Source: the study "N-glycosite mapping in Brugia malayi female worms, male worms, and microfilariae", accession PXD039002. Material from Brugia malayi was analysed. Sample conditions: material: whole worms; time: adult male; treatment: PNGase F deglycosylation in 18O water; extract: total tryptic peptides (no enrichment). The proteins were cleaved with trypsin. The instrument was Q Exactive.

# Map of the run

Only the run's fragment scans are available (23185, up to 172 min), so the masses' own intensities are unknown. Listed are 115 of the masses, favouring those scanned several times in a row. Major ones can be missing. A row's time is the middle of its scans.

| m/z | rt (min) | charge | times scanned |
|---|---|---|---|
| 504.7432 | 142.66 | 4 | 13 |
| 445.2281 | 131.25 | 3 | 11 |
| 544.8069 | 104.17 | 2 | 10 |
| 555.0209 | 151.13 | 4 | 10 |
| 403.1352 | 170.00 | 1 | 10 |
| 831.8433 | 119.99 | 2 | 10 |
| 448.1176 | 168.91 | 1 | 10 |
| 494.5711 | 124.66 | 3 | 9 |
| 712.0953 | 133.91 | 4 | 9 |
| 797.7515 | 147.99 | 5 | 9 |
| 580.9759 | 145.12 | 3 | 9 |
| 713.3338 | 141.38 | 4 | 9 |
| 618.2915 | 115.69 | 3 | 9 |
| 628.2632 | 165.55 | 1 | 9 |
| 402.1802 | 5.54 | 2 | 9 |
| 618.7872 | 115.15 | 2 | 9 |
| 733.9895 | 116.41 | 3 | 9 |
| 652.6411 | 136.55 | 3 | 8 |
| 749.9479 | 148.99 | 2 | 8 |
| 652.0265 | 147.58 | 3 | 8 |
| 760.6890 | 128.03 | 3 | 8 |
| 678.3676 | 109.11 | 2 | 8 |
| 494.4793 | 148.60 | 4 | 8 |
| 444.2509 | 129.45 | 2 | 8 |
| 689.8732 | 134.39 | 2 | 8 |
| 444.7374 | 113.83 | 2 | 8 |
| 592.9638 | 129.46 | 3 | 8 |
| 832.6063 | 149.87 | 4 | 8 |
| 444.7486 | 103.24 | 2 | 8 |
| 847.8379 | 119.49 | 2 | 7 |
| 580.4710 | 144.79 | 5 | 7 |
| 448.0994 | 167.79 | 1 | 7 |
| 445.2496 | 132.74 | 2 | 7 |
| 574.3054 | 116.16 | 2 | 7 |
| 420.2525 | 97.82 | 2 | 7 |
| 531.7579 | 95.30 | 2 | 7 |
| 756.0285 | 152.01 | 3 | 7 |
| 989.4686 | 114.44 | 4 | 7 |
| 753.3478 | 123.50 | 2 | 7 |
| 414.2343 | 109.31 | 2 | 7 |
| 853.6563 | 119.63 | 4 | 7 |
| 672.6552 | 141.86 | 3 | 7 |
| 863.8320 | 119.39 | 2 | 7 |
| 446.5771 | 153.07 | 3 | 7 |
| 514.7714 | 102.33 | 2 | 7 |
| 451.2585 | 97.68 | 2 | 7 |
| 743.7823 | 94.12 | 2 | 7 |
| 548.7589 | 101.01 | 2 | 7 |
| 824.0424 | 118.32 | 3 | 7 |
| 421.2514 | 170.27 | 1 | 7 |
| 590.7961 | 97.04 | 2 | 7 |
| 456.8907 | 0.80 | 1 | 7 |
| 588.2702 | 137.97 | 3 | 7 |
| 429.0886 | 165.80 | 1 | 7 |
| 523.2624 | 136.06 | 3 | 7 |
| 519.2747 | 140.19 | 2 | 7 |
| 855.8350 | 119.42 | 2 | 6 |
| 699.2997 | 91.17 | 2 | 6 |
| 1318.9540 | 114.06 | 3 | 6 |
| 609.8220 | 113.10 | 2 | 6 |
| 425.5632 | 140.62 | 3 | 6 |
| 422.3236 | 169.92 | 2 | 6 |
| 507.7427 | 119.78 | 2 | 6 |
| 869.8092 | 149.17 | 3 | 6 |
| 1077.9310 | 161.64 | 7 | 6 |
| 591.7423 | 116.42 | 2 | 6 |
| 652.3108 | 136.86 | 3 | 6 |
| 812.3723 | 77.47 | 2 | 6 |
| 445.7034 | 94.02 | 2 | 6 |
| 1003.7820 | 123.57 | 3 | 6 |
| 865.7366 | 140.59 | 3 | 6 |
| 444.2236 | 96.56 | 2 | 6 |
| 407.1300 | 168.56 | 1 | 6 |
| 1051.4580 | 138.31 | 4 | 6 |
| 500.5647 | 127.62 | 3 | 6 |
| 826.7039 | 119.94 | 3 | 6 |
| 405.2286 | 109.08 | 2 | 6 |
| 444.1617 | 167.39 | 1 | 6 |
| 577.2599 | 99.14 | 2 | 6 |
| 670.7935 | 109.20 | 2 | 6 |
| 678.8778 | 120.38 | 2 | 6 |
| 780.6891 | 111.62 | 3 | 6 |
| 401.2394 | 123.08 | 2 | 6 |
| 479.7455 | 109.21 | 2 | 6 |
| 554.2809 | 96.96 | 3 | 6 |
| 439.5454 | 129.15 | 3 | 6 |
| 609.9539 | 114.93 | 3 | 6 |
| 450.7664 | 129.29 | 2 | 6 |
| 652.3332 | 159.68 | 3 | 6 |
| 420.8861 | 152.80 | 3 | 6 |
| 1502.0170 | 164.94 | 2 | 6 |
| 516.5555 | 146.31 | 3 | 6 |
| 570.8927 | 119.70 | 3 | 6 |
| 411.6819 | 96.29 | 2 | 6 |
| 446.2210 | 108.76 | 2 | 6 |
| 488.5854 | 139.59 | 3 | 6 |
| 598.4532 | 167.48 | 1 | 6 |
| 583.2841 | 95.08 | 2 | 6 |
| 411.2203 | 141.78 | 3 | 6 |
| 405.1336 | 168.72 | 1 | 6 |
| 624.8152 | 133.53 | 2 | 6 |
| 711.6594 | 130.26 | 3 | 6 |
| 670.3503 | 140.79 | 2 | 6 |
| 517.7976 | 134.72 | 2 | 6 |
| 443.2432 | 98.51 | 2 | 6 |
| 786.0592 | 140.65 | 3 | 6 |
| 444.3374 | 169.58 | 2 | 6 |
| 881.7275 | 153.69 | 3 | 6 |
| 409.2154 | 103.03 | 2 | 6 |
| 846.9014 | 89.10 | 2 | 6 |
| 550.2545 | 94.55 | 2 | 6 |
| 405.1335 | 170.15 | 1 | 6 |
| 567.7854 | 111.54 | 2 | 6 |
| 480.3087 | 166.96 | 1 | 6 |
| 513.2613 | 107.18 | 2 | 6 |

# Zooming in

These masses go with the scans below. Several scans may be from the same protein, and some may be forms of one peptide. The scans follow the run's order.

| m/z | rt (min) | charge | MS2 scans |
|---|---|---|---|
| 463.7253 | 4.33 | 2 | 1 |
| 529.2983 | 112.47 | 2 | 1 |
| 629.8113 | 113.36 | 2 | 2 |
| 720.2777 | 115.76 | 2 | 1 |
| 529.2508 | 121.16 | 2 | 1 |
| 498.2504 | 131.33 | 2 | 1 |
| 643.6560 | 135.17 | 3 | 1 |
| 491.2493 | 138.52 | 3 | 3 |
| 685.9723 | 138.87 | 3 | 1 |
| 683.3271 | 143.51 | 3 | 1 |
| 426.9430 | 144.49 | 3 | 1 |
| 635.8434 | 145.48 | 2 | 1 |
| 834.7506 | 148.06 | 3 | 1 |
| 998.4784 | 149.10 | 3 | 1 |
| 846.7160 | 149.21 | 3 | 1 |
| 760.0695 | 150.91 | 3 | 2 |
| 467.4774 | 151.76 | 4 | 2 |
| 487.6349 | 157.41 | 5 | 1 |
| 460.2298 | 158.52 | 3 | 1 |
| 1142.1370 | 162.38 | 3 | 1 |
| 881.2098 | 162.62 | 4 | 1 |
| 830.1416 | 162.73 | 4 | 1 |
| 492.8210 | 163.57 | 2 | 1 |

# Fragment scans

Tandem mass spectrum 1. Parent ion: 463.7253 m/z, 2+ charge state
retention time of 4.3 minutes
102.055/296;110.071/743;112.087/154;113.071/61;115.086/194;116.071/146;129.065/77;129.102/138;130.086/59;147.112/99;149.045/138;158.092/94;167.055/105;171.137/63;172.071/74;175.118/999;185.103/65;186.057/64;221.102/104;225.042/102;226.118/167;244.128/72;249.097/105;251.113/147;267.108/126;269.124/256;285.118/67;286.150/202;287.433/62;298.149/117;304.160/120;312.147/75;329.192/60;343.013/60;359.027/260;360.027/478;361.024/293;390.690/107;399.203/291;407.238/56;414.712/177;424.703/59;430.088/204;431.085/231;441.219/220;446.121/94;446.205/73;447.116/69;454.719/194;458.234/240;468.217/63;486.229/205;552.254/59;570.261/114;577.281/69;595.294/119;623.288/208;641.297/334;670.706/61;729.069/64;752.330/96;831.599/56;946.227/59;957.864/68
Fragment matches: 175.118 is y1, 304.160 is y2, 441.219 is y3, 570.261 is y4, 641.297 is y5, 399.203 is y6++, 286.150 is b2, 486.229 is b4, 623.288 is b5, 312.147 is b5++, 752.330 is b6, 158.092 is y1-NH3, 552.254 is y4-H2O, 390.690 is y6-NH3++, 269.124 is b2-NH3, 468.217 is b4-H2O, 102.055 is a1, 329.192 is a3, 458.234 is a4, 595.294 is a5, 454.719 is parent-H2O++, 249.097 is internal EH-H2O, 267.108 is internal EH, 110.071 is imm(H), 112.087 is imm(R-NH3)
Peptide call: ERAEHER
Estimated confidence: 99%
Alternatives: none in contention
From: Spectrin beta chain (Bma-unc-70, A0A1I9G2K0)

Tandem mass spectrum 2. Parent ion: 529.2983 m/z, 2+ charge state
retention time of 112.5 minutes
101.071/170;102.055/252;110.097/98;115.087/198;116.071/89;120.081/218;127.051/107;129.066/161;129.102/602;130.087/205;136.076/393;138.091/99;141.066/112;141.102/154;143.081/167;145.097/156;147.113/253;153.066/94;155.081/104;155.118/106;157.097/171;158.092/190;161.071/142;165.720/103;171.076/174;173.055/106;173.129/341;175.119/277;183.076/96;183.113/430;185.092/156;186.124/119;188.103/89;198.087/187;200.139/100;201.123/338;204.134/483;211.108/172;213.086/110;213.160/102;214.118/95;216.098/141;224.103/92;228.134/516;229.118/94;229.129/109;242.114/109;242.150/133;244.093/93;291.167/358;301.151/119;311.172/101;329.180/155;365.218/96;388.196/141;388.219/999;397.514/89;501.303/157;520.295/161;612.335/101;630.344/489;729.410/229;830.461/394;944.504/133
Fragment matches: 147.113 is y1, 204.134 is y2, 291.167 is y3, 388.219 is y4, 501.303 is y5, 630.344 is y6, 729.410 is y7, 830.461 is y8, 944.504 is y9, 228.134 is b2, 329.180 is b3, 129.102 is y1-H2O, 130.087 is y1-NH3, 186.124 is y2-H2O, 242.150 is y5-H2O++, 612.335 is y6-H2O, 211.108 is b2-NH3, 311.172 is b3-H2O, 200.139 is a2, 520.295 is parent-H2O++, 157.097 is internal PS-CO, 173.129 is internal TV-CO, 183.113 is internal TV-H2O, 185.092 is internal PS, 188.103 is internal NT-CO, 198.087 is internal NT-H2O, 201.123 is internal TV, 216.098 is internal NT, 224.103 is internal PSG-H2O, 229.118 is internal VE, 242.114 is internal PSG, 102.055 is imm(E)
Peptide call: INTVELPSGK
Estimated confidence: 99%
Alternatives: none in contention
From: 1-Cys peroxiredoxin (Q9U5A0)

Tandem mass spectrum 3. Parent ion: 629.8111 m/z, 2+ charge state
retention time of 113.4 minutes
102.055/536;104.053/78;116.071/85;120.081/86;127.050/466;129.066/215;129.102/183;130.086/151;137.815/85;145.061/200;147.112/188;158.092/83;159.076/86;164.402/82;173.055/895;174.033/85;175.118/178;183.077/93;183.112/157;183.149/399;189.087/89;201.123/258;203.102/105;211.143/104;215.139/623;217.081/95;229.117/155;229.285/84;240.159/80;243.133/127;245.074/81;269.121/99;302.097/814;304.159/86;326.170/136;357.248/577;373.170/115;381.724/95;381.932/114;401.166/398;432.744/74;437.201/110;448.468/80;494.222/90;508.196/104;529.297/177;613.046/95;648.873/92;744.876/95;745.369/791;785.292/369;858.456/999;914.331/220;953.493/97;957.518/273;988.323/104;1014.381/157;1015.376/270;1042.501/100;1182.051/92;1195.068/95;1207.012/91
Fragment matches: 147.112 is y1, 357.248 is y3, 529.297 is y5, 745.369 is y7, 858.456 is y8, 957.518 is y9, 173.055 is b2, 302.097 is b3, 401.166 is b4, 129.102 is y1-H2O, 130.086 is y1-NH3, 145.061 is a2, 373.170 is a4, 159.076 is internal TG, 183.149 is internal PI-CO, 189.087 is internal DT-CO, 201.123 is internal EV-CO, 211.143 is internal PI, 217.081 is internal DT, 229.117 is internal EV, 245.074 is internal DE, 326.170 is internal DPI, 102.055 is imm(E)
Peptide call: GDEVIDTGDPIK
Estimated confidence: 99%
Alternatives: none in contention
From: ATP synthase subunit beta (bma-atp-2, A0A0H5SQ34)

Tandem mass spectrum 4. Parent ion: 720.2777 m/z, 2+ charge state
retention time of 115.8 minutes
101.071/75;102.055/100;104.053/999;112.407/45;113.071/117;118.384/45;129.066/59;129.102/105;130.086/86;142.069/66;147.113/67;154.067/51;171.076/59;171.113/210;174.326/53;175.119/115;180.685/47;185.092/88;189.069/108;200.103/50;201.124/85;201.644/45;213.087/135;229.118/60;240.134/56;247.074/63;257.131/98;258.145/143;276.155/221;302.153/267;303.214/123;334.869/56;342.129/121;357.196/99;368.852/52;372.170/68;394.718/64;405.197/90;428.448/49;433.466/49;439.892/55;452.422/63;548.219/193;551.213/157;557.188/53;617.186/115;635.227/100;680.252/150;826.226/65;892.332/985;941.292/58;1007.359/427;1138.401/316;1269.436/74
Fragment matches: 147.113 is y1, 276.155 is y2, 551.213 is y4, 680.252 is y5, 892.332 is y7, 1007.359 is y8, 1138.401 is y9, 1269.436 is y10, 635.227 is y10++, 171.113 is b2, 302.153 is b3, 548.219 is b5, 129.102 is y1-H2O, 130.086 is y1-NH3, 258.145 is y2-H2O, 185.092 is internal DP-CO, 189.069 is internal GM, 213.087 is internal DP, 247.074 is internal MD, 342.129 is internal PDE, 617.186 is internal PDEC[Carbamidomethyl]D, 102.055 is imm(E), 104.053 is imm(M)
Peptide call: LGMMDPDEC[Carbamidomethyl]DEK
Estimated confidence: 99%
Alternatives: none in contention
From: 1-Cys peroxiredoxin (Q9U5A0)

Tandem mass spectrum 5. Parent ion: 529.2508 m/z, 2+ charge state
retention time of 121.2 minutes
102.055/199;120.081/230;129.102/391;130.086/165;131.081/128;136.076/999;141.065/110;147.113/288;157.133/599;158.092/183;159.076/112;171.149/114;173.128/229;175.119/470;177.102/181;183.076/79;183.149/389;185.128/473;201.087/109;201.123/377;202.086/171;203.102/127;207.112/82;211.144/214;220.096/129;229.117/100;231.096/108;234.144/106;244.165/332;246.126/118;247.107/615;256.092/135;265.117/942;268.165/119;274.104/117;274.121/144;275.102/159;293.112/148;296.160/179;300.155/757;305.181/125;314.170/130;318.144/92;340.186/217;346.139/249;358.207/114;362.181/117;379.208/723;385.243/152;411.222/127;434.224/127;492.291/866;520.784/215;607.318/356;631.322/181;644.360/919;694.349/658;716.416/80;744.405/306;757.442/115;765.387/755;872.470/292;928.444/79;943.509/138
Fragment matches: 175.119 is y1, 379.208 is y3, 492.291 is y4, 607.318 is y5, 694.349 is y6, 765.387 is y7, 928.444 is y8, 293.112 is b2, 158.092 is y1-NH3, 362.181 is y3-NH3, 275.102 is b2-H2O, 346.139 is b3-H2O, 102.055 is a1, 265.117 is a2, 131.081 is internal AS-CO, 141.065 is internal AS-H2O, 159.076 is internal AS, 201.123 is internal DI-CO, 229.117 is internal DI, 256.092 is internal ASD-H2O, 274.104 is internal ASD, 120.081 is imm(F), 136.076 is imm(Y)
Peptide call: EYASDIGFR
Estimated confidence: 99%
Alternatives: none in contention
From: Small ribosomal subunit protein uS14 (Bma-rps-29, A0A1I9G6C9)
Probably co-isolated: LADIPIEASK (2+), giving 147.113 is y1, 185.128 is b2, 234.144 is y2, 300.155 is b3, 305.181 is y3, 434.224 is y4, 644.360 is y6, 757.442 is y7, 872.470 is y8, 943.509 is y9

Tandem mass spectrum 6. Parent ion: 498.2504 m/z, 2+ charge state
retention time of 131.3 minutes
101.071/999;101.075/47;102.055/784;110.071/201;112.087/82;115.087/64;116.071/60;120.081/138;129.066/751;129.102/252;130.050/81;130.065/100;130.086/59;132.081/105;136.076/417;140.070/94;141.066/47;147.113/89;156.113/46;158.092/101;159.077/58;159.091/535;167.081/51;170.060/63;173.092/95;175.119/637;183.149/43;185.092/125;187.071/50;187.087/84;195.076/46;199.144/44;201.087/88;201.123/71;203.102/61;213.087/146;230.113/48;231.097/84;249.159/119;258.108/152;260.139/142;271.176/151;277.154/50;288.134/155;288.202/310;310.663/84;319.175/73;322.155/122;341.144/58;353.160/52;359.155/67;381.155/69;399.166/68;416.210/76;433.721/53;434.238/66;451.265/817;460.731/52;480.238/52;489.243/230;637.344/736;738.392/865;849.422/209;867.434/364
Fragment matches: 175.119 is y1, 288.202 is y2, 451.265 is y3, 637.344 is y4, 319.175 is y4++, 738.392 is y5, 867.434 is y6, 129.066 is b2, 258.108 is b3, 359.155 is b4, 158.092 is y1-NH3, 271.176 is y2-NH3, 434.238 is y3-NH3, 310.663 is y4-NH3++, 849.422 is y6-H2O, 460.731 is y7-H2O++, 341.144 is b4-H2O, 101.071 is a2, 230.113 is a3, 489.243 is parent-H2O++, 173.092 is internal AE-CO, 201.087 is internal AE, 203.102 is internal ET-CO, 213.087 is internal ET-H2O, 231.097 is internal ET, 249.159 is internal YL-CO, 260.139 is internal TW-CO, 277.154 is internal YL, 288.134 is internal TW, 102.055 is imm(E), 112.087 is imm(R-NH3), 136.076 is imm(Y), 159.091 is imm(W)
Peptide call: GAETWYLR
Estimated confidence: 99%
Alternatives: none in contention
From: Bm8327 (Bm8327, A0A4E9FLS2)

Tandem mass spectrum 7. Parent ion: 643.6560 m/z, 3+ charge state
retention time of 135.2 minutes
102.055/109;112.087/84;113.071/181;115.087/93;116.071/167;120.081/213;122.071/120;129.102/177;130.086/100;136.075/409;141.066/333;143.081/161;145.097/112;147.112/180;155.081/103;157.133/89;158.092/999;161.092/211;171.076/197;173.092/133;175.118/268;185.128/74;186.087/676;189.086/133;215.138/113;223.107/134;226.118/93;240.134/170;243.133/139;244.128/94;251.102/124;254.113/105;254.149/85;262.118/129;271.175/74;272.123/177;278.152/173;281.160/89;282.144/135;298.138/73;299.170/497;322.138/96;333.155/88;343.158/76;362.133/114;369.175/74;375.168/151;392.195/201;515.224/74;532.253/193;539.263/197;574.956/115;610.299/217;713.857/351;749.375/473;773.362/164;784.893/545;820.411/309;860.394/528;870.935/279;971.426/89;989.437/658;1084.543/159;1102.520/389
Fragment matches: 175.118 is y1, 532.253 is y4, 1084.543 is y10, 713.857 is y13++, 749.375 is y14++, 784.893 is y15++, 820.411 is y16++, 870.935 is y17++, 189.086 is b2, 158.092 is y1-NH3, 515.224 is y4-NH3, 171.076 is b2-H2O, 272.123 is b3-H2O, 343.158 is b4-H2O, 161.092 is a2, 226.118 is internal TAA-H2O, 244.128 is internal TAA, 298.138 is internal PAE, 369.175 is internal PAEA, 102.055 is imm(E), 112.087 is imm(R-NH3)
Peptide call: TSTAAAGERPAEAALPMER
Estimated confidence: 90%
Alternatives: none in contention
From: Spectrin beta chain (Bma-unc-70, A0A1I9G2K0)
Probably co-isolated: NALESYAFNMK (2+), giving 147.112 is y1, 186.087 is b2, 278.152 is y2, 299.170 is b3, 392.195 is y3, 539.263 is y4, 610.299 is y5, 773.362 is y6, 860.394 is y7, 989.437 is y8, 1102.520 is y9

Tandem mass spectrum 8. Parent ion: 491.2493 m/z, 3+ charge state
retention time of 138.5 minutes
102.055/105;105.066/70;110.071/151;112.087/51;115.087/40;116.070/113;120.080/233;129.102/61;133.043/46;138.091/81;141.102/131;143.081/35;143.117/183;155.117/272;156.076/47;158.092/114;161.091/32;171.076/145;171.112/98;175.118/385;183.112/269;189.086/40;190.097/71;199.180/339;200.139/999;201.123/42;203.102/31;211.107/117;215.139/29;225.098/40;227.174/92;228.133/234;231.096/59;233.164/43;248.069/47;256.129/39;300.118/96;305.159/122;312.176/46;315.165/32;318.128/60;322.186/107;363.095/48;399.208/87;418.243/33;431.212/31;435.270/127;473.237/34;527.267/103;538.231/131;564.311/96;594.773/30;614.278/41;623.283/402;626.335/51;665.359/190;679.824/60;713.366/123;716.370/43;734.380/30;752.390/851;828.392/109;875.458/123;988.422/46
Fragment matches: 175.118 is y1, 312.176 is y2, 399.208 is y3, 527.267 is y4, 626.335 is y5, 713.366 is y6, 828.392 is y7, 988.422 is y8, 538.231 is y9++, 594.773 is y10++, 623.283 is y11++, 679.824 is y12++, 227.174 is b2, 158.092 is y1-NH3, 305.159 is y5-NH3++, 614.278 is y11-H2O++, 199.180 is a2, 363.095 is internal SC[Carbamidomethyl]D, 110.071 is imm(H), 112.087 is imm(R-NH3), 133.043 is imm(C(cam))
Peptide call: LIGLSC[Carbamidomethyl]DSVQSHR
Estimated confidence: 99%
Alternatives: none in contention
From: 1-Cys peroxiredoxin (Q9U5A0)
Probably co-isolated: NLSTELFR (2+), giving 228.133 is b2, 315.165 is b3, 322.186 is y2, 435.270 is y3, 564.311 is y4, 665.359 is y5, 752.390 is y6

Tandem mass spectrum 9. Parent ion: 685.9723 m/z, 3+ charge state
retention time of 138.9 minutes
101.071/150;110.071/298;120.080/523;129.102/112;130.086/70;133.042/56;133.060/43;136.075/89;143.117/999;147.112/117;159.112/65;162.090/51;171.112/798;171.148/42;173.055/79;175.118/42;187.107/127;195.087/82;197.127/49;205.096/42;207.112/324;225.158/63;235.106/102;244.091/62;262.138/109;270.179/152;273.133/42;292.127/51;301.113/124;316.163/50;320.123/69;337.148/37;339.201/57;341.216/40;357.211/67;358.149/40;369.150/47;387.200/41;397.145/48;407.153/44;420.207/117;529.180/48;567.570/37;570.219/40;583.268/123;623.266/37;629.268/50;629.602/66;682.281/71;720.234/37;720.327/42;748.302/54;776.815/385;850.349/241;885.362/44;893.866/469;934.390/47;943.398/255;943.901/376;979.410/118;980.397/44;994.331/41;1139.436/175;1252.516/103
Fragment matches: 147.112 is y1, 262.138 is y2, 420.207 is y4, 583.268 is y5, 720.327 is y6, 979.410 is y9, 1139.436 is y10, 570.219 is y10++, 1252.516 is y11, 748.302 is y13++, 776.815 is y14++, 850.349 is y15++, 893.866 is y16++, 943.398 is y17++, 629.268 is y17+++, 171.112 is b2, 270.179 is b3, 357.211 is b4, 129.102 is y1-H2O, 130.086 is y1-NH3, 682.281 is y12-NH3++, 934.390 is y17-H2O++, 339.201 is b4-H2O, 143.117 is a2, 159.112 is internal VS-CO, 173.055 is internal GD, 187.107 is internal VS, 195.087 is internal GH, 205.096 is internal FG, 207.112 is internal SF-CO, 235.106 is internal SF, 244.091 is internal DQ, 292.127 is internal SFG, 301.113 is internal GDQ, 320.123 is internal FGD, 358.149 is internal GHY, 397.145 is internal SDGH, 407.153 is internal SFGD, 101.071 is imm(Q), 110.071 is imm(H), 120.080 is imm(F), 133.042 is imm(C(cam)), 136.075 is imm(Y), 629.602 is y17+++ M+1, 943.901 is y17++ M+1
Peptide call: AVVSFGDQLC[Carbamidomethyl]SDGHYSADK
Estimated confidence: 99%
Alternatives: none in contention
From: Spectrin beta chain (Bma-unc-70, A0A1I9G2K0)

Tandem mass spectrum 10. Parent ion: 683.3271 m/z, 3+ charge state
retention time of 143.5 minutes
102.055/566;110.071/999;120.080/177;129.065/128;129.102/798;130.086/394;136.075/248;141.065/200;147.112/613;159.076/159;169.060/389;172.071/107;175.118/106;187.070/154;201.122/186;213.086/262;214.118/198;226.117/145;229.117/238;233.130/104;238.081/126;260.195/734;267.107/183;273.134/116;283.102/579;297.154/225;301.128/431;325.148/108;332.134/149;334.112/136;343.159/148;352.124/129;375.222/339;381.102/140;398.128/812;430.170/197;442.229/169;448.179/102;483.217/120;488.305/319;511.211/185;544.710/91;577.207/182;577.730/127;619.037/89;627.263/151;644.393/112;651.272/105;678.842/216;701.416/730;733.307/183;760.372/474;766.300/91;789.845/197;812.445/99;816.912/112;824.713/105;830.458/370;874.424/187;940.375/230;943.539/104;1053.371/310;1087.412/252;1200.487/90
Fragment matches: 147.112 is y1, 260.195 is y2, 375.222 is y3, 488.305 is y4, 644.393 is y6, 701.416 is y7, 830.458 is y8, 943.539 is y9, 678.842 is y12++, 760.372 is y13++, 816.912 is y14++, 874.424 is y15++, 187.070 is b2, 129.102 is y1-H2O, 130.086 is y1-NH3, 812.445 is y8-H2O, 169.060 is b2-H2O, 283.102 is b3-H2O, 398.128 is b4-H2O, 511.211 is b5-H2O, 940.375 is b8-H2O, 1087.412 is b9-H2O, 1200.487 is b10-H2O, 102.055 is a1, 159.076 is a2, 172.071 is internal GN, 201.122 is internal DL-CO, 214.118 is internal GGV, 229.117 is internal DL, 267.107 is internal HE, 273.134 is internal YH-CO, 301.128 is internal YH, 343.159 is internal NDL, 430.170 is internal YHE, 577.207 is internal YHEM[Oxidation], 110.071 is imm(H), 136.075 is imm(Y)
Peptide call: EGNDLYHEM[Oxidation]IEGGVIDLK
Estimated confidence: 99%
Alternatives: none in contention
From: ATP synthase subunit beta (bma-atp-2, A0A0H5SQ34)

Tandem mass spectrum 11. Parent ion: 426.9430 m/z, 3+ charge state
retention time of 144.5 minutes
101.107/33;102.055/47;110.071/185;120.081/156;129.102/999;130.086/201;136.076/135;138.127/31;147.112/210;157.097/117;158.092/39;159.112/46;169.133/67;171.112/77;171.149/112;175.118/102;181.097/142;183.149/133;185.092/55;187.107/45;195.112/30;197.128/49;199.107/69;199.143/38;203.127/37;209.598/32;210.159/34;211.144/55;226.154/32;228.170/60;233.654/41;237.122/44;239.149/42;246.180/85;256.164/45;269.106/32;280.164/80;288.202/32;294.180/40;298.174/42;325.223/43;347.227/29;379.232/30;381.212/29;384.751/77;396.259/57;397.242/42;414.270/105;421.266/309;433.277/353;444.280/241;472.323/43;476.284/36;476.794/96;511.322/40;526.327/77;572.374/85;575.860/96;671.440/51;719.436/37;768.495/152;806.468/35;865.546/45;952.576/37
Fragment matches: 147.112 is y1, 246.180 is y2, 347.227 is y3, 444.280 is y4, 572.374 is y5, 671.440 is y6, 768.495 is y7, 384.751 is y7++, 865.546 is y8, 433.277 is y8++, 952.576 is y9, 476.794 is y9++, 526.327 is y10++, 575.860 is y11++, 228.170 is b2, 414.270 is b4, 511.322 is b5, 256.164 is b5++, 129.102 is y1-H2O, 130.086 is y1-NH3, 210.159 is b2-H2O, 211.144 is b2-NH3, 396.259 is b4-H2O, 397.242 is b4-NH3, 101.107 is a1, 421.266 is parent-NH3+++, 157.097 is internal SP-CO, 159.112 is internal VS-CO, 169.133 is internal PV-CO, 171.112 is internal PT-CO, 171.149 is internal VV-CO, 181.097 is internal PT-H2O, 185.092 is internal SP, 187.107 is internal VS, 195.112 is internal PP, 197.128 is internal PV, 199.107 is internal PT, 199.143 is internal VV, 226.154 is internal KP, 280.164 is internal PTV-H2O, 294.180 is internal PPV, 298.174 is internal PTV, 325.223 is internal PVK, 381.212 is internal VSPP
Peptide call: KVVSPPVKPTVK
Estimated confidence: 99%
Alternatives: none in contention
From: ATP synthase subunit beta (bma-atp-2, A0A0H5SQ34)

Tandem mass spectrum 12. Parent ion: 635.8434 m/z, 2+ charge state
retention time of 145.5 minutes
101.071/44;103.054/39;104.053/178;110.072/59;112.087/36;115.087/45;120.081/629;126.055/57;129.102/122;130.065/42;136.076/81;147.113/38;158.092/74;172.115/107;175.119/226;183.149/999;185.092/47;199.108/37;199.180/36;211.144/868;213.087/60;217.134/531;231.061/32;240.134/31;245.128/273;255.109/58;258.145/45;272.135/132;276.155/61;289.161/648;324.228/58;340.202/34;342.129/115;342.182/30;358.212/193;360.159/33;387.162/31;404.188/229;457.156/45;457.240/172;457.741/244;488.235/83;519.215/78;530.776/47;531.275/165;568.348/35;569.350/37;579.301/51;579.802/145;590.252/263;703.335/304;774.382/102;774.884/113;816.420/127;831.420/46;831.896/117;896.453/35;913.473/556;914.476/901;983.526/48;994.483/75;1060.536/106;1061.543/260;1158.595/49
Fragment matches: 175.119 is y1, 289.161 is y2, 404.188 is y3, 519.215 is y4, 590.252 is y5, 703.335 is y6, 816.420 is y7, 913.473 is y8, 457.240 is y8++, 1060.536 is y9, 530.776 is y9++, 579.301 is y10++, 211.144 is b2, 358.212 is b3, 568.348 is b5, 158.092 is y1-NH3, 272.135 is y2-NH3, 387.162 is y3-NH3, 896.453 is y8-NH3, 340.202 is b3-H2O, 183.149 is a2, 217.134 is internal PF-CO, 231.061 is internal DD, 245.128 is internal PF, 324.228 is internal PII, 342.182 is internal PFP, 112.087 is imm(R-NH3), 120.081 is imm(F)
Peptide call: LPFPIIADDNR
Estimated confidence: 99%
Alternatives: none in contention
From: 1-Cys peroxiredoxin (Q9U5A0)
Probably co-isolated: MLDPEDLVYSQKPDEK (3+), giving 147.113 is y1, 276.155 is y2, 360.159 is b3, 488.235 is y4, 831.420 is y7, 994.483 is y8

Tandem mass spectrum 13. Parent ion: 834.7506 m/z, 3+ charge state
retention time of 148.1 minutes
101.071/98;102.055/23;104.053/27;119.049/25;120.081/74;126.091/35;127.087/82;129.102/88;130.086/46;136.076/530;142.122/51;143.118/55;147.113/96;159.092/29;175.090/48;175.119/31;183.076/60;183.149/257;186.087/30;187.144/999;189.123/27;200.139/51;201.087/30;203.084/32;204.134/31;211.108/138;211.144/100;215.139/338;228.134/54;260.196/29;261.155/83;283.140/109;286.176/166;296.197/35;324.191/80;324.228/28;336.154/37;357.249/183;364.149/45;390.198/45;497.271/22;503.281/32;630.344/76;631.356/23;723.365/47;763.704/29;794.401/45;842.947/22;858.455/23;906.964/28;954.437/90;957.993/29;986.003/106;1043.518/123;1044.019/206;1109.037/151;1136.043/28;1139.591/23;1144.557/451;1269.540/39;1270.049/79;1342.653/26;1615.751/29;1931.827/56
Compared with scan 3, this peptide measures about 1243.62 Da heavier. The peaks in common include scan 3's y1, y3 and y8.
Fragment matches: 147.113 is y1, 260.196 is y2, 357.249 is y3, 630.344 is y6, 858.455 is y8, 906.964 is y17++, 986.003 is y19++, 1043.518 is y20++, 1109.037 is y21++, 1144.557 is y22++, 215.139 is b2, 286.176 is b3, 129.102 is y1-H2O, 130.086 is y1-NH3, 1136.043 is y22-NH3++, 187.144 is a2, 175.090 is internal AM-CO, 183.149 is internal PI-CO, 203.084 is internal AM, 211.144 is internal PI, 102.055 is imm(E), 104.053 is imm(M), 1044.019 is y20++ M+1
Peptide call: TIAMDGTEGLVRGDEVIDTGDPIK
Estimated confidence: 90%
Alternatives: none in contention
From: ATP synthase subunit beta (bma-atp-2, A0A0H5SQ34)

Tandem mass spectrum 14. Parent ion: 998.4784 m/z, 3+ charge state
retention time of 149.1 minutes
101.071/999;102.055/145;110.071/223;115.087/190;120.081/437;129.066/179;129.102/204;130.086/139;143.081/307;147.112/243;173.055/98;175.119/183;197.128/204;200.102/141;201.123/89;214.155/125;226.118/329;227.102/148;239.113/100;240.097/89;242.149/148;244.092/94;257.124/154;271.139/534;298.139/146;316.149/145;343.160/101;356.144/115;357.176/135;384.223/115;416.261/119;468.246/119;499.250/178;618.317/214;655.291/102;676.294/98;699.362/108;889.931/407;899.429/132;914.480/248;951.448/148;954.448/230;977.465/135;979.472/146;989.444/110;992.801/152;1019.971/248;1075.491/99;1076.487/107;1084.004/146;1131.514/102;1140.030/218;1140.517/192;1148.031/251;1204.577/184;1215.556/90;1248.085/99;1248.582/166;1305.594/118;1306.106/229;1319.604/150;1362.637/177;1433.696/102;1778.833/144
Fragment matches: 147.112 is y1, 914.480 is y8, 889.931 is y15++, 954.448 is y16++, 1019.971 is y17++, 1084.004 is y18++, 1148.031 is y19++, 1204.577 is y20++, 1248.085 is y21++, 1305.594 is y22++, 143.081 is b2, 271.139 is b3, 384.223 is b4, 499.250 is b5, 699.362 is b7, 1215.556 is b11, 129.102 is y1-H2O, 130.086 is y1-NH3, 1075.491 is y18-NH3++, 115.087 is a2, 992.801 is parent-NH3+++, 298.139 is internal IDS-H2O, 316.149 is internal IDS, 356.144 is internal PEE, 357.176 is internal QID, 468.246 is internal EPQL, 655.291 is internal PEEVEA, 101.071 is imm(Q), 102.055 is imm(E), 110.071 is imm(H), 1248.582 is y21++ M+1, 1306.106 is y22++ M+1
Peptide call: AAQIDSLQQMEPQLEEMHPEEVEAIK
Estimated confidence: 90%
Alternatives: none in contention
From: Spectrin beta chain (Bma-unc-70, A0A1I9G2K0)

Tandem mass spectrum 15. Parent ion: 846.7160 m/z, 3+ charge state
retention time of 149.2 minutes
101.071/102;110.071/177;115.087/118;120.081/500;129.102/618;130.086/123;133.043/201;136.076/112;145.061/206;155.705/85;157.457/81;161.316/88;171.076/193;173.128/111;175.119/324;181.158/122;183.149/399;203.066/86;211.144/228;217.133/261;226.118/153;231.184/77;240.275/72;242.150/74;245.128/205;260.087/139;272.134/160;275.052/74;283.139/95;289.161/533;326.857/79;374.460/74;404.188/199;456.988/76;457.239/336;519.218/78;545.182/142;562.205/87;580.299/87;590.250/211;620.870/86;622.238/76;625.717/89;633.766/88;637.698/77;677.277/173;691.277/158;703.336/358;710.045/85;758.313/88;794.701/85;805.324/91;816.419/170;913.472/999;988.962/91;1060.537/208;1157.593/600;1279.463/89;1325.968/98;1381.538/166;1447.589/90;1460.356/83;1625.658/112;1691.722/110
Compared with scan 12, the neutral mass is about 1267.45 Da heavier. The peaks in common include that scan's y3, y4, y5, y6, y7, y8, y8++ and y9. Shifted by that mass: scan 12's b3 to 1625.658 (b15 here).
Fragment matches: 175.119 is y1, 289.161 is y2, 404.188 is y3, 519.218 is y4, 590.250 is y5, 703.336 is y6, 816.419 is y7, 913.472 is y8, 457.239 is y8++, 1060.537 is y9, 1157.593 is y10, 988.962 is y17++, 145.061 is b2, 260.087 is b3, 562.205 is b6, 1381.538 is b13, 691.277 is b13++, 1625.658 is b15, 272.134 is y2-NH3, 545.182 is b6-NH3, 183.149 is internal LP-CO, 203.066 is internal DS, 211.144 is internal LP, 217.133 is internal PF-CO, 245.128 is internal PF, 120.081 is imm(F), 133.043 is imm(C(cam))
Peptide call: SGDSNTC[Carbamidomethyl]C[Carbamidomethyl]SGNKLPFPIIADDNR
Estimated confidence: 99%
Alternatives: none in contention
From: 1-Cys peroxiredoxin (Q9U5A0)

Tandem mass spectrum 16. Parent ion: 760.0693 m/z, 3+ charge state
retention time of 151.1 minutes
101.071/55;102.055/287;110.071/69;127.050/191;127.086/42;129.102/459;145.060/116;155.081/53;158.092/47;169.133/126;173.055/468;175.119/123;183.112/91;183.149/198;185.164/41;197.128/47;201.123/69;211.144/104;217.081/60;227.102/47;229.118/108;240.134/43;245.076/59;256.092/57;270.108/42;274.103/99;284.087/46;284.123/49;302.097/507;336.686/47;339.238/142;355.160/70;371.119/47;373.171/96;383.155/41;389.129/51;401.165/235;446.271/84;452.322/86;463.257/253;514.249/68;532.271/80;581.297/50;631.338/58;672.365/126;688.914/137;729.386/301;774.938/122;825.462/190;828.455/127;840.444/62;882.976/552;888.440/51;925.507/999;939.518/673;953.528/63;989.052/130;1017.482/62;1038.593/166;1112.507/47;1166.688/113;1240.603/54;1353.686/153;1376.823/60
Relative to scan 3, the neutral mass is about 1019.58 Da heavier. Shared peaks include scan 3's b2, b3 and b4. Moved by the same mass: that scan's y1 to 1166.688 (y11 here), y3 to 1376.823 (y13 here).
Fragment matches: 175.119 is y1, 446.271 is y4, 672.365 is y6, 336.686 is y6++, 729.386 is y7, 828.455 is y8, 925.507 is y9, 463.257 is y9++, 1038.593 is y10, 1166.688 is y11, 1376.823 is y13, 688.914 is y13++, 774.938 is y15++, 825.462 is y16++, 882.976 is y17++, 939.518 is y18++, 989.052 is y19++, 173.055 is b2, 302.097 is b3, 401.165 is b4, 514.249 is b5, 1112.507 is b11, 1240.603 is b12, 1353.686 is b13, 158.092 is y1-NH3, 284.087 is b3-H2O, 383.155 is b4-H2O, 145.060 is a2, 274.103 is a3, 373.171 is a4, 127.086 is internal GP-CO, 155.081 is internal GP, 169.133 is internal PV-CO, 183.149 is internal PI-CO, 197.128 is internal PV, 201.123 is internal EV-CO, 211.144 is internal PI, 217.081 is internal DT, 227.102 is internal PE, 229.118 is internal EV, 245.076 is internal DE, 270.108 is internal GDP, 284.123 is internal GPE, 339.238 is internal PIK, 389.129 is internal DTGD, 452.322 is internal PIKI, 102.055 is imm(E)
Peptide call: GDEVIDTGDPIKIPVGPETLGR
Estimated confidence: 99%
Alternatives: none in contention
From: ATP synthase subunit beta (bma-atp-2, A0A0H5SQ34)
Probably co-isolated: EKPIHLAGDEAVEEQVIEDR (3+), giving 532.271 is y4, 631.338 is y5, 888.440 is y7, 1017.482 is y8

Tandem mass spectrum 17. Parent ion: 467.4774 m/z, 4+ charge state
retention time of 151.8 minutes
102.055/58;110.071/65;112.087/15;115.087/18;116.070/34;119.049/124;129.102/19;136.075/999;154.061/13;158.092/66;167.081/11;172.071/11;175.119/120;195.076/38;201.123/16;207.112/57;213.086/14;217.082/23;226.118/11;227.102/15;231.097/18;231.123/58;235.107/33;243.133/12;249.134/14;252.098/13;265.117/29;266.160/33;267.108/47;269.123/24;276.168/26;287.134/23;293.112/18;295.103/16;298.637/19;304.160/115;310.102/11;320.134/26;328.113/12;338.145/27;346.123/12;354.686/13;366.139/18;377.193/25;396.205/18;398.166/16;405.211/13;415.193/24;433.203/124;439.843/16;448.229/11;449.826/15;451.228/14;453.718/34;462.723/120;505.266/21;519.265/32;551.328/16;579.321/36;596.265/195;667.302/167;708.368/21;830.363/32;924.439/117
Fragment matches: 175.119 is y1, 304.160 is y2, 433.203 is y3, 596.265 is y4, 298.637 is y4++, 667.302 is y5, 830.363 is y6, 266.160 is b2, 579.321 is b5, 708.368 is b6, 354.686 is b6++, 405.211 is b7++, 924.439 is b8, 462.723 is b8++, 519.265 is b9++, 158.092 is y1-NH3, 287.134 is y2-NH3, 415.193 is y3-H2O, 249.134 is b2-NH3, 377.193 is b3-H2O, 448.229 is b4-H2O, 396.205 is b7-H2O++, 453.718 is b8-H2O++, 551.328 is a5, 207.112 is internal YA-CO, 213.086 is internal ET-H2O, 217.082 is internal TD, 231.097 is internal ET, 235.107 is internal YA, 243.133 is internal IE, 265.117 is internal YE-CO, 267.108 is internal HE, 293.112 is internal YE, 320.134 is internal HEA-H2O, 328.113 is internal ETD-H2O, 338.145 is internal HEA, 346.123 is internal ETD, 451.228 is internal HEAI, 102.055 is imm(E), 110.071 is imm(H), 112.087 is imm(R-NH3), 136.075 is imm(Y)
Peptide call: KHEAIETDIYAYEER
Estimated confidence: 99%
Alternatives: none in contention
From: Spectrin beta chain (Bma-unc-70, A0A1I9G2K0)

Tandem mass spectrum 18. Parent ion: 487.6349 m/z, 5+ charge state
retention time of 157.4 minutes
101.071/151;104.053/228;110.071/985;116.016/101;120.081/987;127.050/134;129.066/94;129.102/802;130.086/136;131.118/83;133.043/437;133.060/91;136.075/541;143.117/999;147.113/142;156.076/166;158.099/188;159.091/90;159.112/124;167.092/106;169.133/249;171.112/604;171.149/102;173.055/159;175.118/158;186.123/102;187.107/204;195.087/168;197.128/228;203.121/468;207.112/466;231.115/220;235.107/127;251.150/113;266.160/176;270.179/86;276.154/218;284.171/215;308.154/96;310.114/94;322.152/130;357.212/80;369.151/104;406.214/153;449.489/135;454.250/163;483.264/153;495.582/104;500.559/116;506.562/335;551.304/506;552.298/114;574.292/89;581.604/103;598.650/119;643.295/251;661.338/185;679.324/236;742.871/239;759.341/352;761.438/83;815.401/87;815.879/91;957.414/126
Compared with scan 9, the neutral mass is about 378.24 Da heavier. The peaks in common include that scan's b2, b3, b4 and y1. Shifted by that mass, divided by the ion's charge: that scan's y10++ to 759.341 (y13++ here).
Fragment matches: 147.113 is y1, 284.171 is y2, 679.324 is y12++, 759.341 is y13++, 506.562 is y13+++, 815.879 is y14++, 171.112 is b2, 270.179 is b3, 357.212 is b4, 129.102 is y1-H2O, 130.086 is y1-NH3, 266.160 is y2-H2O, 957.414 is y17-NH3++, 143.117 is a2, 310.114 is internal DGH, 101.071 is imm(Q), 110.071 is imm(H), 120.081 is imm(F), 133.043 is imm(C(cam)), 136.075 is imm(Y)
Peptide call: AVVSFGDQLC[Carbamidomethyl]SDGHYSADKIHK
Estimated confidence: 90%
Alternatives: none in contention
From: Spectrin beta chain (Bma-unc-70, A0A1I9G2K0)

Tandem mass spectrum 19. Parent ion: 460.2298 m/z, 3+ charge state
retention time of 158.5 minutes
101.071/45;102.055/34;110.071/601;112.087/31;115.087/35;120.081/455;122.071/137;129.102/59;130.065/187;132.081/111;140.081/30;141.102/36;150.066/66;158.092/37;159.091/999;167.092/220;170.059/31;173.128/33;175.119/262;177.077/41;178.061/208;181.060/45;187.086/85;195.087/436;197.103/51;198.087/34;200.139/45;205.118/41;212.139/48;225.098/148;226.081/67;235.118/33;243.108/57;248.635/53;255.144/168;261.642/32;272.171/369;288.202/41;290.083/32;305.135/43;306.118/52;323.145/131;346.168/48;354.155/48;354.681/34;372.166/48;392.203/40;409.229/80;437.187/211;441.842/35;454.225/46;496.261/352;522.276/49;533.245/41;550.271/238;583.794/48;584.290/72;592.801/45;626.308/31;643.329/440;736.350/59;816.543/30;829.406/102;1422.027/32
Fragment matches: 175.119 is y1, 272.171 is y2, 409.229 is y3, 205.118 is y3++, 496.261 is y4, 248.635 is y4++, 643.329 is y5, 829.406 is y6, 592.801 is y9++, 195.087 is b2, 323.145 is b3, 437.187 is b4, 550.271 is b5, 736.350 is b6, 158.092 is y1-NH3, 255.144 is y2-NH3, 392.203 is y3-NH3, 626.308 is y5-NH3, 583.794 is y9-H2O++, 584.290 is y9-NH3++, 177.077 is b2-H2O, 305.135 is b3-H2O, 306.118 is b3-NH3, 533.245 is b5-NH3, 167.092 is a2, 522.276 is a5, 454.225 is parent-H2O+++, 197.103 is internal SH-CO, 225.098 is internal SH, 235.118 is internal HP, 243.108 is internal QN, 354.155 is internal FSH-H2O, 372.166 is internal FSH, 101.071 is imm(Q), 110.071 is imm(H), 112.087 is imm(R-NH3), 120.081 is imm(F), 159.091 is imm(W)
Peptide call: GHQNLWFSHPR
Estimated confidence: 99%
Alternatives: none in contention
From: Small ribosomal subunit protein uS14 (Bma-rps-29, A0A1I9G6C9)

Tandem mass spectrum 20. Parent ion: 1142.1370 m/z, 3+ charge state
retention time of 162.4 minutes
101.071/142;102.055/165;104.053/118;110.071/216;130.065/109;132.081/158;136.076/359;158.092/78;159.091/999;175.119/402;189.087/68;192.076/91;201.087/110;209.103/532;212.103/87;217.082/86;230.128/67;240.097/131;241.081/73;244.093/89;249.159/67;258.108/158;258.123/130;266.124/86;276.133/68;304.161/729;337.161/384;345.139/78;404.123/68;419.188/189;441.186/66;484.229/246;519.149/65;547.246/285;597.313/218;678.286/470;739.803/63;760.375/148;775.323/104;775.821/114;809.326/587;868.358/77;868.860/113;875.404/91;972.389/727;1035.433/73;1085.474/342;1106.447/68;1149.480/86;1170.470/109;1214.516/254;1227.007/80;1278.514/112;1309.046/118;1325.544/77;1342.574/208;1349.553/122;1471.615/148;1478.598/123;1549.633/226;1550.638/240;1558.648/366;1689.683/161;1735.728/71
Fragment matches: 175.119 is y1, 304.161 is y2, 419.188 is y3, 547.246 is y4, 678.286 is y5, 809.326 is y6, 972.389 is y7, 1085.474 is y8, 1214.516 is y9, 1342.574 is y10, 1471.615 is y11, 1558.648 is y12, 1689.683 is y13, 209.103 is b2, 337.161 is b3, 484.229 is b4, 597.313 is b5, 760.375 is b6, 875.404 is b7, 1035.433 is b8, 1149.480 is b9, 1278.514 is b10, 1349.553 is b11, 1478.598 is b12, 739.803 is b12++, 1549.633 is b13, 775.323 is b13++, 1735.728 is b14, 868.358 is b14++, 1170.470 is b19++, 1227.007 is b20++, 158.092 is y1-NH3, 1325.544 is y10-NH3, 189.087 is internal SE-CO, 201.087 is internal EA, 217.082 is internal SE, 230.128 is internal AW-CO, 240.097 is internal EQ-H2O, 244.093 is internal NE, 258.108 is internal EQ, 258.123 is internal AW, 266.124 is internal HQ, 276.133 is internal QF, 345.139 is internal SEQ, 404.123 is internal C[Carbamidomethyl]NE, 519.149 is internal DC[Carbamidomethyl]NE, 101.071 is imm(Q), 102.055 is imm(E), 104.053 is imm(M), 110.071 is imm(H), 136.076 is imm(Y), 159.091 is imm(W), 775.821 is b13++ M+1, 868.860 is b14++ M+1, 1550.638 is b13 M+1
Peptide call: AHQFLYDC[Carbamidomethyl]NEAEAWMSEQELYMMQDER
Estimated confidence: 99%
Alternatives: none in contention
From: Spectrin beta chain (Bma-unc-70, A0A1I9G2K0)

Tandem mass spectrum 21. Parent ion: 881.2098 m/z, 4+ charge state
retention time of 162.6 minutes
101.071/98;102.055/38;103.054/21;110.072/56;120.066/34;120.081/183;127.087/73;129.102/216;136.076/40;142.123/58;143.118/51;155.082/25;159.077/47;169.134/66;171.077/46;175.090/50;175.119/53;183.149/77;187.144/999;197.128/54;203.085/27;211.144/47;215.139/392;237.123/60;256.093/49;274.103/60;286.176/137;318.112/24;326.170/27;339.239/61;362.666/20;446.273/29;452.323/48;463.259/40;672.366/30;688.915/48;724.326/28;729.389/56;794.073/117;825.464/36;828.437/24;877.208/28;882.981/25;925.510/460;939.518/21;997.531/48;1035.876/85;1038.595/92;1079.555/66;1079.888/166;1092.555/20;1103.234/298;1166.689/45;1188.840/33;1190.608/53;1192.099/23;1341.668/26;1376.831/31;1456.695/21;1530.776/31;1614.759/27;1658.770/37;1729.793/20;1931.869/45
Relative to scan 13, the neutral mass is about 1019.58 Da heavier. The peaks in common include that scan's b2 and b3. Moved by the same mass: that scan's y1 to 1166.689 (y11 here), y3 to 1376.831 (y13 here).
Fragment matches: 175.119 is y1, 446.273 is y4, 672.366 is y6, 729.389 is y7, 925.510 is y9, 463.259 is y9++, 1038.595 is y10, 1166.689 is y11, 1376.831 is y13, 688.915 is y13++, 825.464 is y16++, 882.981 is y17++, 939.518 is y18++, 997.531 is y29+++, 1035.876 is y30+++, 1079.555 is y31+++, 1103.234 is y32+++, 215.139 is b2, 286.176 is b3, 197.128 is b2-H2O, 187.144 is a2, 127.087 is internal GP-CO, 155.082 is internal GP, 159.077 is internal GT, 175.090 is internal AM-CO, 183.149 is internal PI-CO, 203.085 is internal AM, 211.144 is internal PI, 256.093 is internal DGT-H2O, 274.103 is internal DGT, 318.112 is internal AMD, 326.170 is internal DPI, 339.239 is internal PIK, 452.323 is internal PIKI, 102.055 is imm(E), 1079.888 is y31+++ M+1
Peptide call: TIAMDGTEGLVRGDEVIDTGDPIKIPVGPETLGR
Estimated confidence: 90%
Alternatives: none in contention
From: ATP synthase subunit beta (bma-atp-2, A0A0H5SQ34)

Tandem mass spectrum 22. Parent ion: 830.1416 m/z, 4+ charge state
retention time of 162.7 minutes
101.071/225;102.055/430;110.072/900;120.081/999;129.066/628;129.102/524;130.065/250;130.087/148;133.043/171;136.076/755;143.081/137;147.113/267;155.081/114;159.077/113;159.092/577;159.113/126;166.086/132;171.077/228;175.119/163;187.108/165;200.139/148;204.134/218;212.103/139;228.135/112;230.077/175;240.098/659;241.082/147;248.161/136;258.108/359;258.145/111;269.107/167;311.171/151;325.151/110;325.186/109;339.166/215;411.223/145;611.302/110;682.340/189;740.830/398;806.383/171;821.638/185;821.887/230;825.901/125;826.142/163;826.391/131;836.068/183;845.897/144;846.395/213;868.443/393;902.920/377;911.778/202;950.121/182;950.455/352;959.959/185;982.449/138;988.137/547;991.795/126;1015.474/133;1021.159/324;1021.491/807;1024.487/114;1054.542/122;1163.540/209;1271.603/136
Fragment matches: 147.113 is y1, 248.161 is y2, 411.223 is y3, 611.302 is y5, 682.340 is y6, 868.443 is y8, 1054.542 is y10, 1271.603 is y12, 269.107 is b2, 740.830 is b12++, 845.897 is b14++, 902.920 is b15++, 129.102 is y1-H2O, 130.087 is y1-NH3, 950.455 is b16-H2O++, 1015.474 is b17-NH3++, 258.145 is internal SVA, 325.186 is internal PLN, 102.055 is imm(E), 110.072 is imm(H), 120.081 is imm(F), 133.043 is imm(C(cam)), 136.076 is imm(Y), 846.395 is b14++ M+1
Peptide call: HMEENILFHAEEPLNLEGC[Carbamidomethyl]SVSVAAEYTK
Estimated confidence: 90%
Alternatives: none in contention
From: Spectrin beta chain (Bma-unc-70, A0A1I9G2K0)

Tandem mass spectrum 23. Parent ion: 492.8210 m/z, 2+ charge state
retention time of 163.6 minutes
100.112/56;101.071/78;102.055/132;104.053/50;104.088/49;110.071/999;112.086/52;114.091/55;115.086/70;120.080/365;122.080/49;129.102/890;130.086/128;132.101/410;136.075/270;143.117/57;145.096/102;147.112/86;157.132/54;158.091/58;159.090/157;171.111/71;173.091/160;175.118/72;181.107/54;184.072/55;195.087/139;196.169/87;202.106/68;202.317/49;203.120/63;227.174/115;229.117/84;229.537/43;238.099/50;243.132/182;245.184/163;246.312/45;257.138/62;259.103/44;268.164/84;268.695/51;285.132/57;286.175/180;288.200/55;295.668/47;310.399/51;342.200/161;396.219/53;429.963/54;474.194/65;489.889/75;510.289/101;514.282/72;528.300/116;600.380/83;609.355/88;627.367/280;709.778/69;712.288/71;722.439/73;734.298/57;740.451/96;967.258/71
Fragment matches: 132.101 is y1, 245.184 is y2, 173.091 is b2, 286.175 is b3, 528.300 is b5, 627.367 is b6, 740.451 is b7, 114.091 is y1-H2O, 227.174 is y2-H2O, 268.164 is b3-H2O, 510.289 is b5-H2O, 609.355 is b6-H2O, 722.439 is b7-H2O, 145.096 is a2, 342.200 is internal LEV, 102.055 is imm(E)
Peptide call: TAILEVLIL
Estimated confidence: 99%
Alternatives: none in contention
From: N-acetyl-D-glucosamine kinase (Bm6204, A0A0K0JM48)

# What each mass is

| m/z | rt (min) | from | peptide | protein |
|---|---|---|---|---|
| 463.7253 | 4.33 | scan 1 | ERAEHER | Bma-unc-70 |
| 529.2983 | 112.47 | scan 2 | INTVELPSGK | 1-Cys peroxiredoxin (Q9U5A0) |
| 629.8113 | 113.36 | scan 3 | GDEVIDTGDPIK | bma-atp-2 |
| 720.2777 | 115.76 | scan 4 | LGMMDPDEC[Carbamidomethyl]DEK | 1-Cys peroxiredoxin (Q9U5A0) |
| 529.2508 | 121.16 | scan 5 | EYASDIGFR | Bma-rps-29 |
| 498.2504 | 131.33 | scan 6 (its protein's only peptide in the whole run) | GAETWYLR | Bm8327 (A0A4E9FLS2) (rests on one peptide) |
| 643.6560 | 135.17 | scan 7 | TSTAAAGERPAEAALPMER | Bma-unc-70 |
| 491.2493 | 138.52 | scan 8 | LIGLSC[Carbamidomethyl]DSVQSHR | 1-Cys peroxiredoxin (Q9U5A0) |
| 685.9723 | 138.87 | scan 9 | AVVSFGDQLC[Carbamidomethyl]SDGHYSADK | Bma-unc-70 |
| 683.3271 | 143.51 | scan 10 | EGNDLYHEM[Oxidation]IEGGVIDLK | bma-atp-2 |
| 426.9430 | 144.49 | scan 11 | KVVSPPVKPTVK | bma-atp-2 |
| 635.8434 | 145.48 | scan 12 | LPFPIIADDNR | 1-Cys peroxiredoxin (Q9U5A0) |
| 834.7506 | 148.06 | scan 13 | TIAMDGTEGLVRGDEVIDTGDPIK | bma-atp-2 |
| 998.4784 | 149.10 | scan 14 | AAQIDSLQQMEPQLEEMHPEEVEAIK | Bma-unc-70 |
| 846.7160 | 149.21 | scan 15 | SGDSNTC[Carbamidomethyl]C[Carbamidomethyl]SGNKLPFPIIADDNR | 1-Cys peroxiredoxin (Q9U5A0) |
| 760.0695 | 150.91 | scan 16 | GDEVIDTGDPIKIPVGPETLGR | bma-atp-2 |
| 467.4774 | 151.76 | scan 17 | KHEAIETDIYAYEER | Bma-unc-70 |
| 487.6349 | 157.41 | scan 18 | AVVSFGDQLC[Carbamidomethyl]SDGHYSADKIHK | Bma-unc-70 |
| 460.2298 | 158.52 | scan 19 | GHQNLWFSHPR | Bma-rps-29 |
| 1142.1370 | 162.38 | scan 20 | AHQFLYDC[Carbamidomethyl]NEAEAWMSEQELYMMQDER | Bma-unc-70 |
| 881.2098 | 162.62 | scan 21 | TIAMDGTEGLVRGDEVIDTGDPIKIPVGPETLGR | bma-atp-2 |
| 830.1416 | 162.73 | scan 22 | HMEENILFHAEEPLNLEGC[Carbamidomethyl]SVSVAAEYTK | Bma-unc-70 |
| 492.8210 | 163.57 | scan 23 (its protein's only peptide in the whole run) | TAILEVLIL | N-acetyl-D-glucosamine kinase (A0A0K0JM48) (rests on one peptide) |

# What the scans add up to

- Scans 1, 7, 9, 14, 17, 18, 20 and 22: 8 peptides of Spectrin beta chain (Bma-unc-70, A0A1I9G2K0). These scans cover residues 450-456, 513-527, 1281-1302, 1506-1531, 1667-1693, 2188-2206 and 2320-2348 of its 2416 residues.
- Scans 2, 4, 8, 12 and 15: 5 peptides of 1-Cys peroxiredoxin (Q9U5A0). These scans cover residues 70-82, 96-118, 124-135 and 216-225 of its 235 residues.
- Scans 3, 10, 11, 13, 16 and 21: 6 peptides of ATP synthase subunit beta (bma-atp-2, A0A0H5SQ34). These scans cover residues 66-77, 130-163 and 262-279 of its 548 residues.
- Scans 5 and 19: 2 peptides of Small ribosomal subunit protein uS14 (Bma-rps-29, A0A1I9G6C9). These scans cover residues 2-12 and 45-53 of its 56 residues.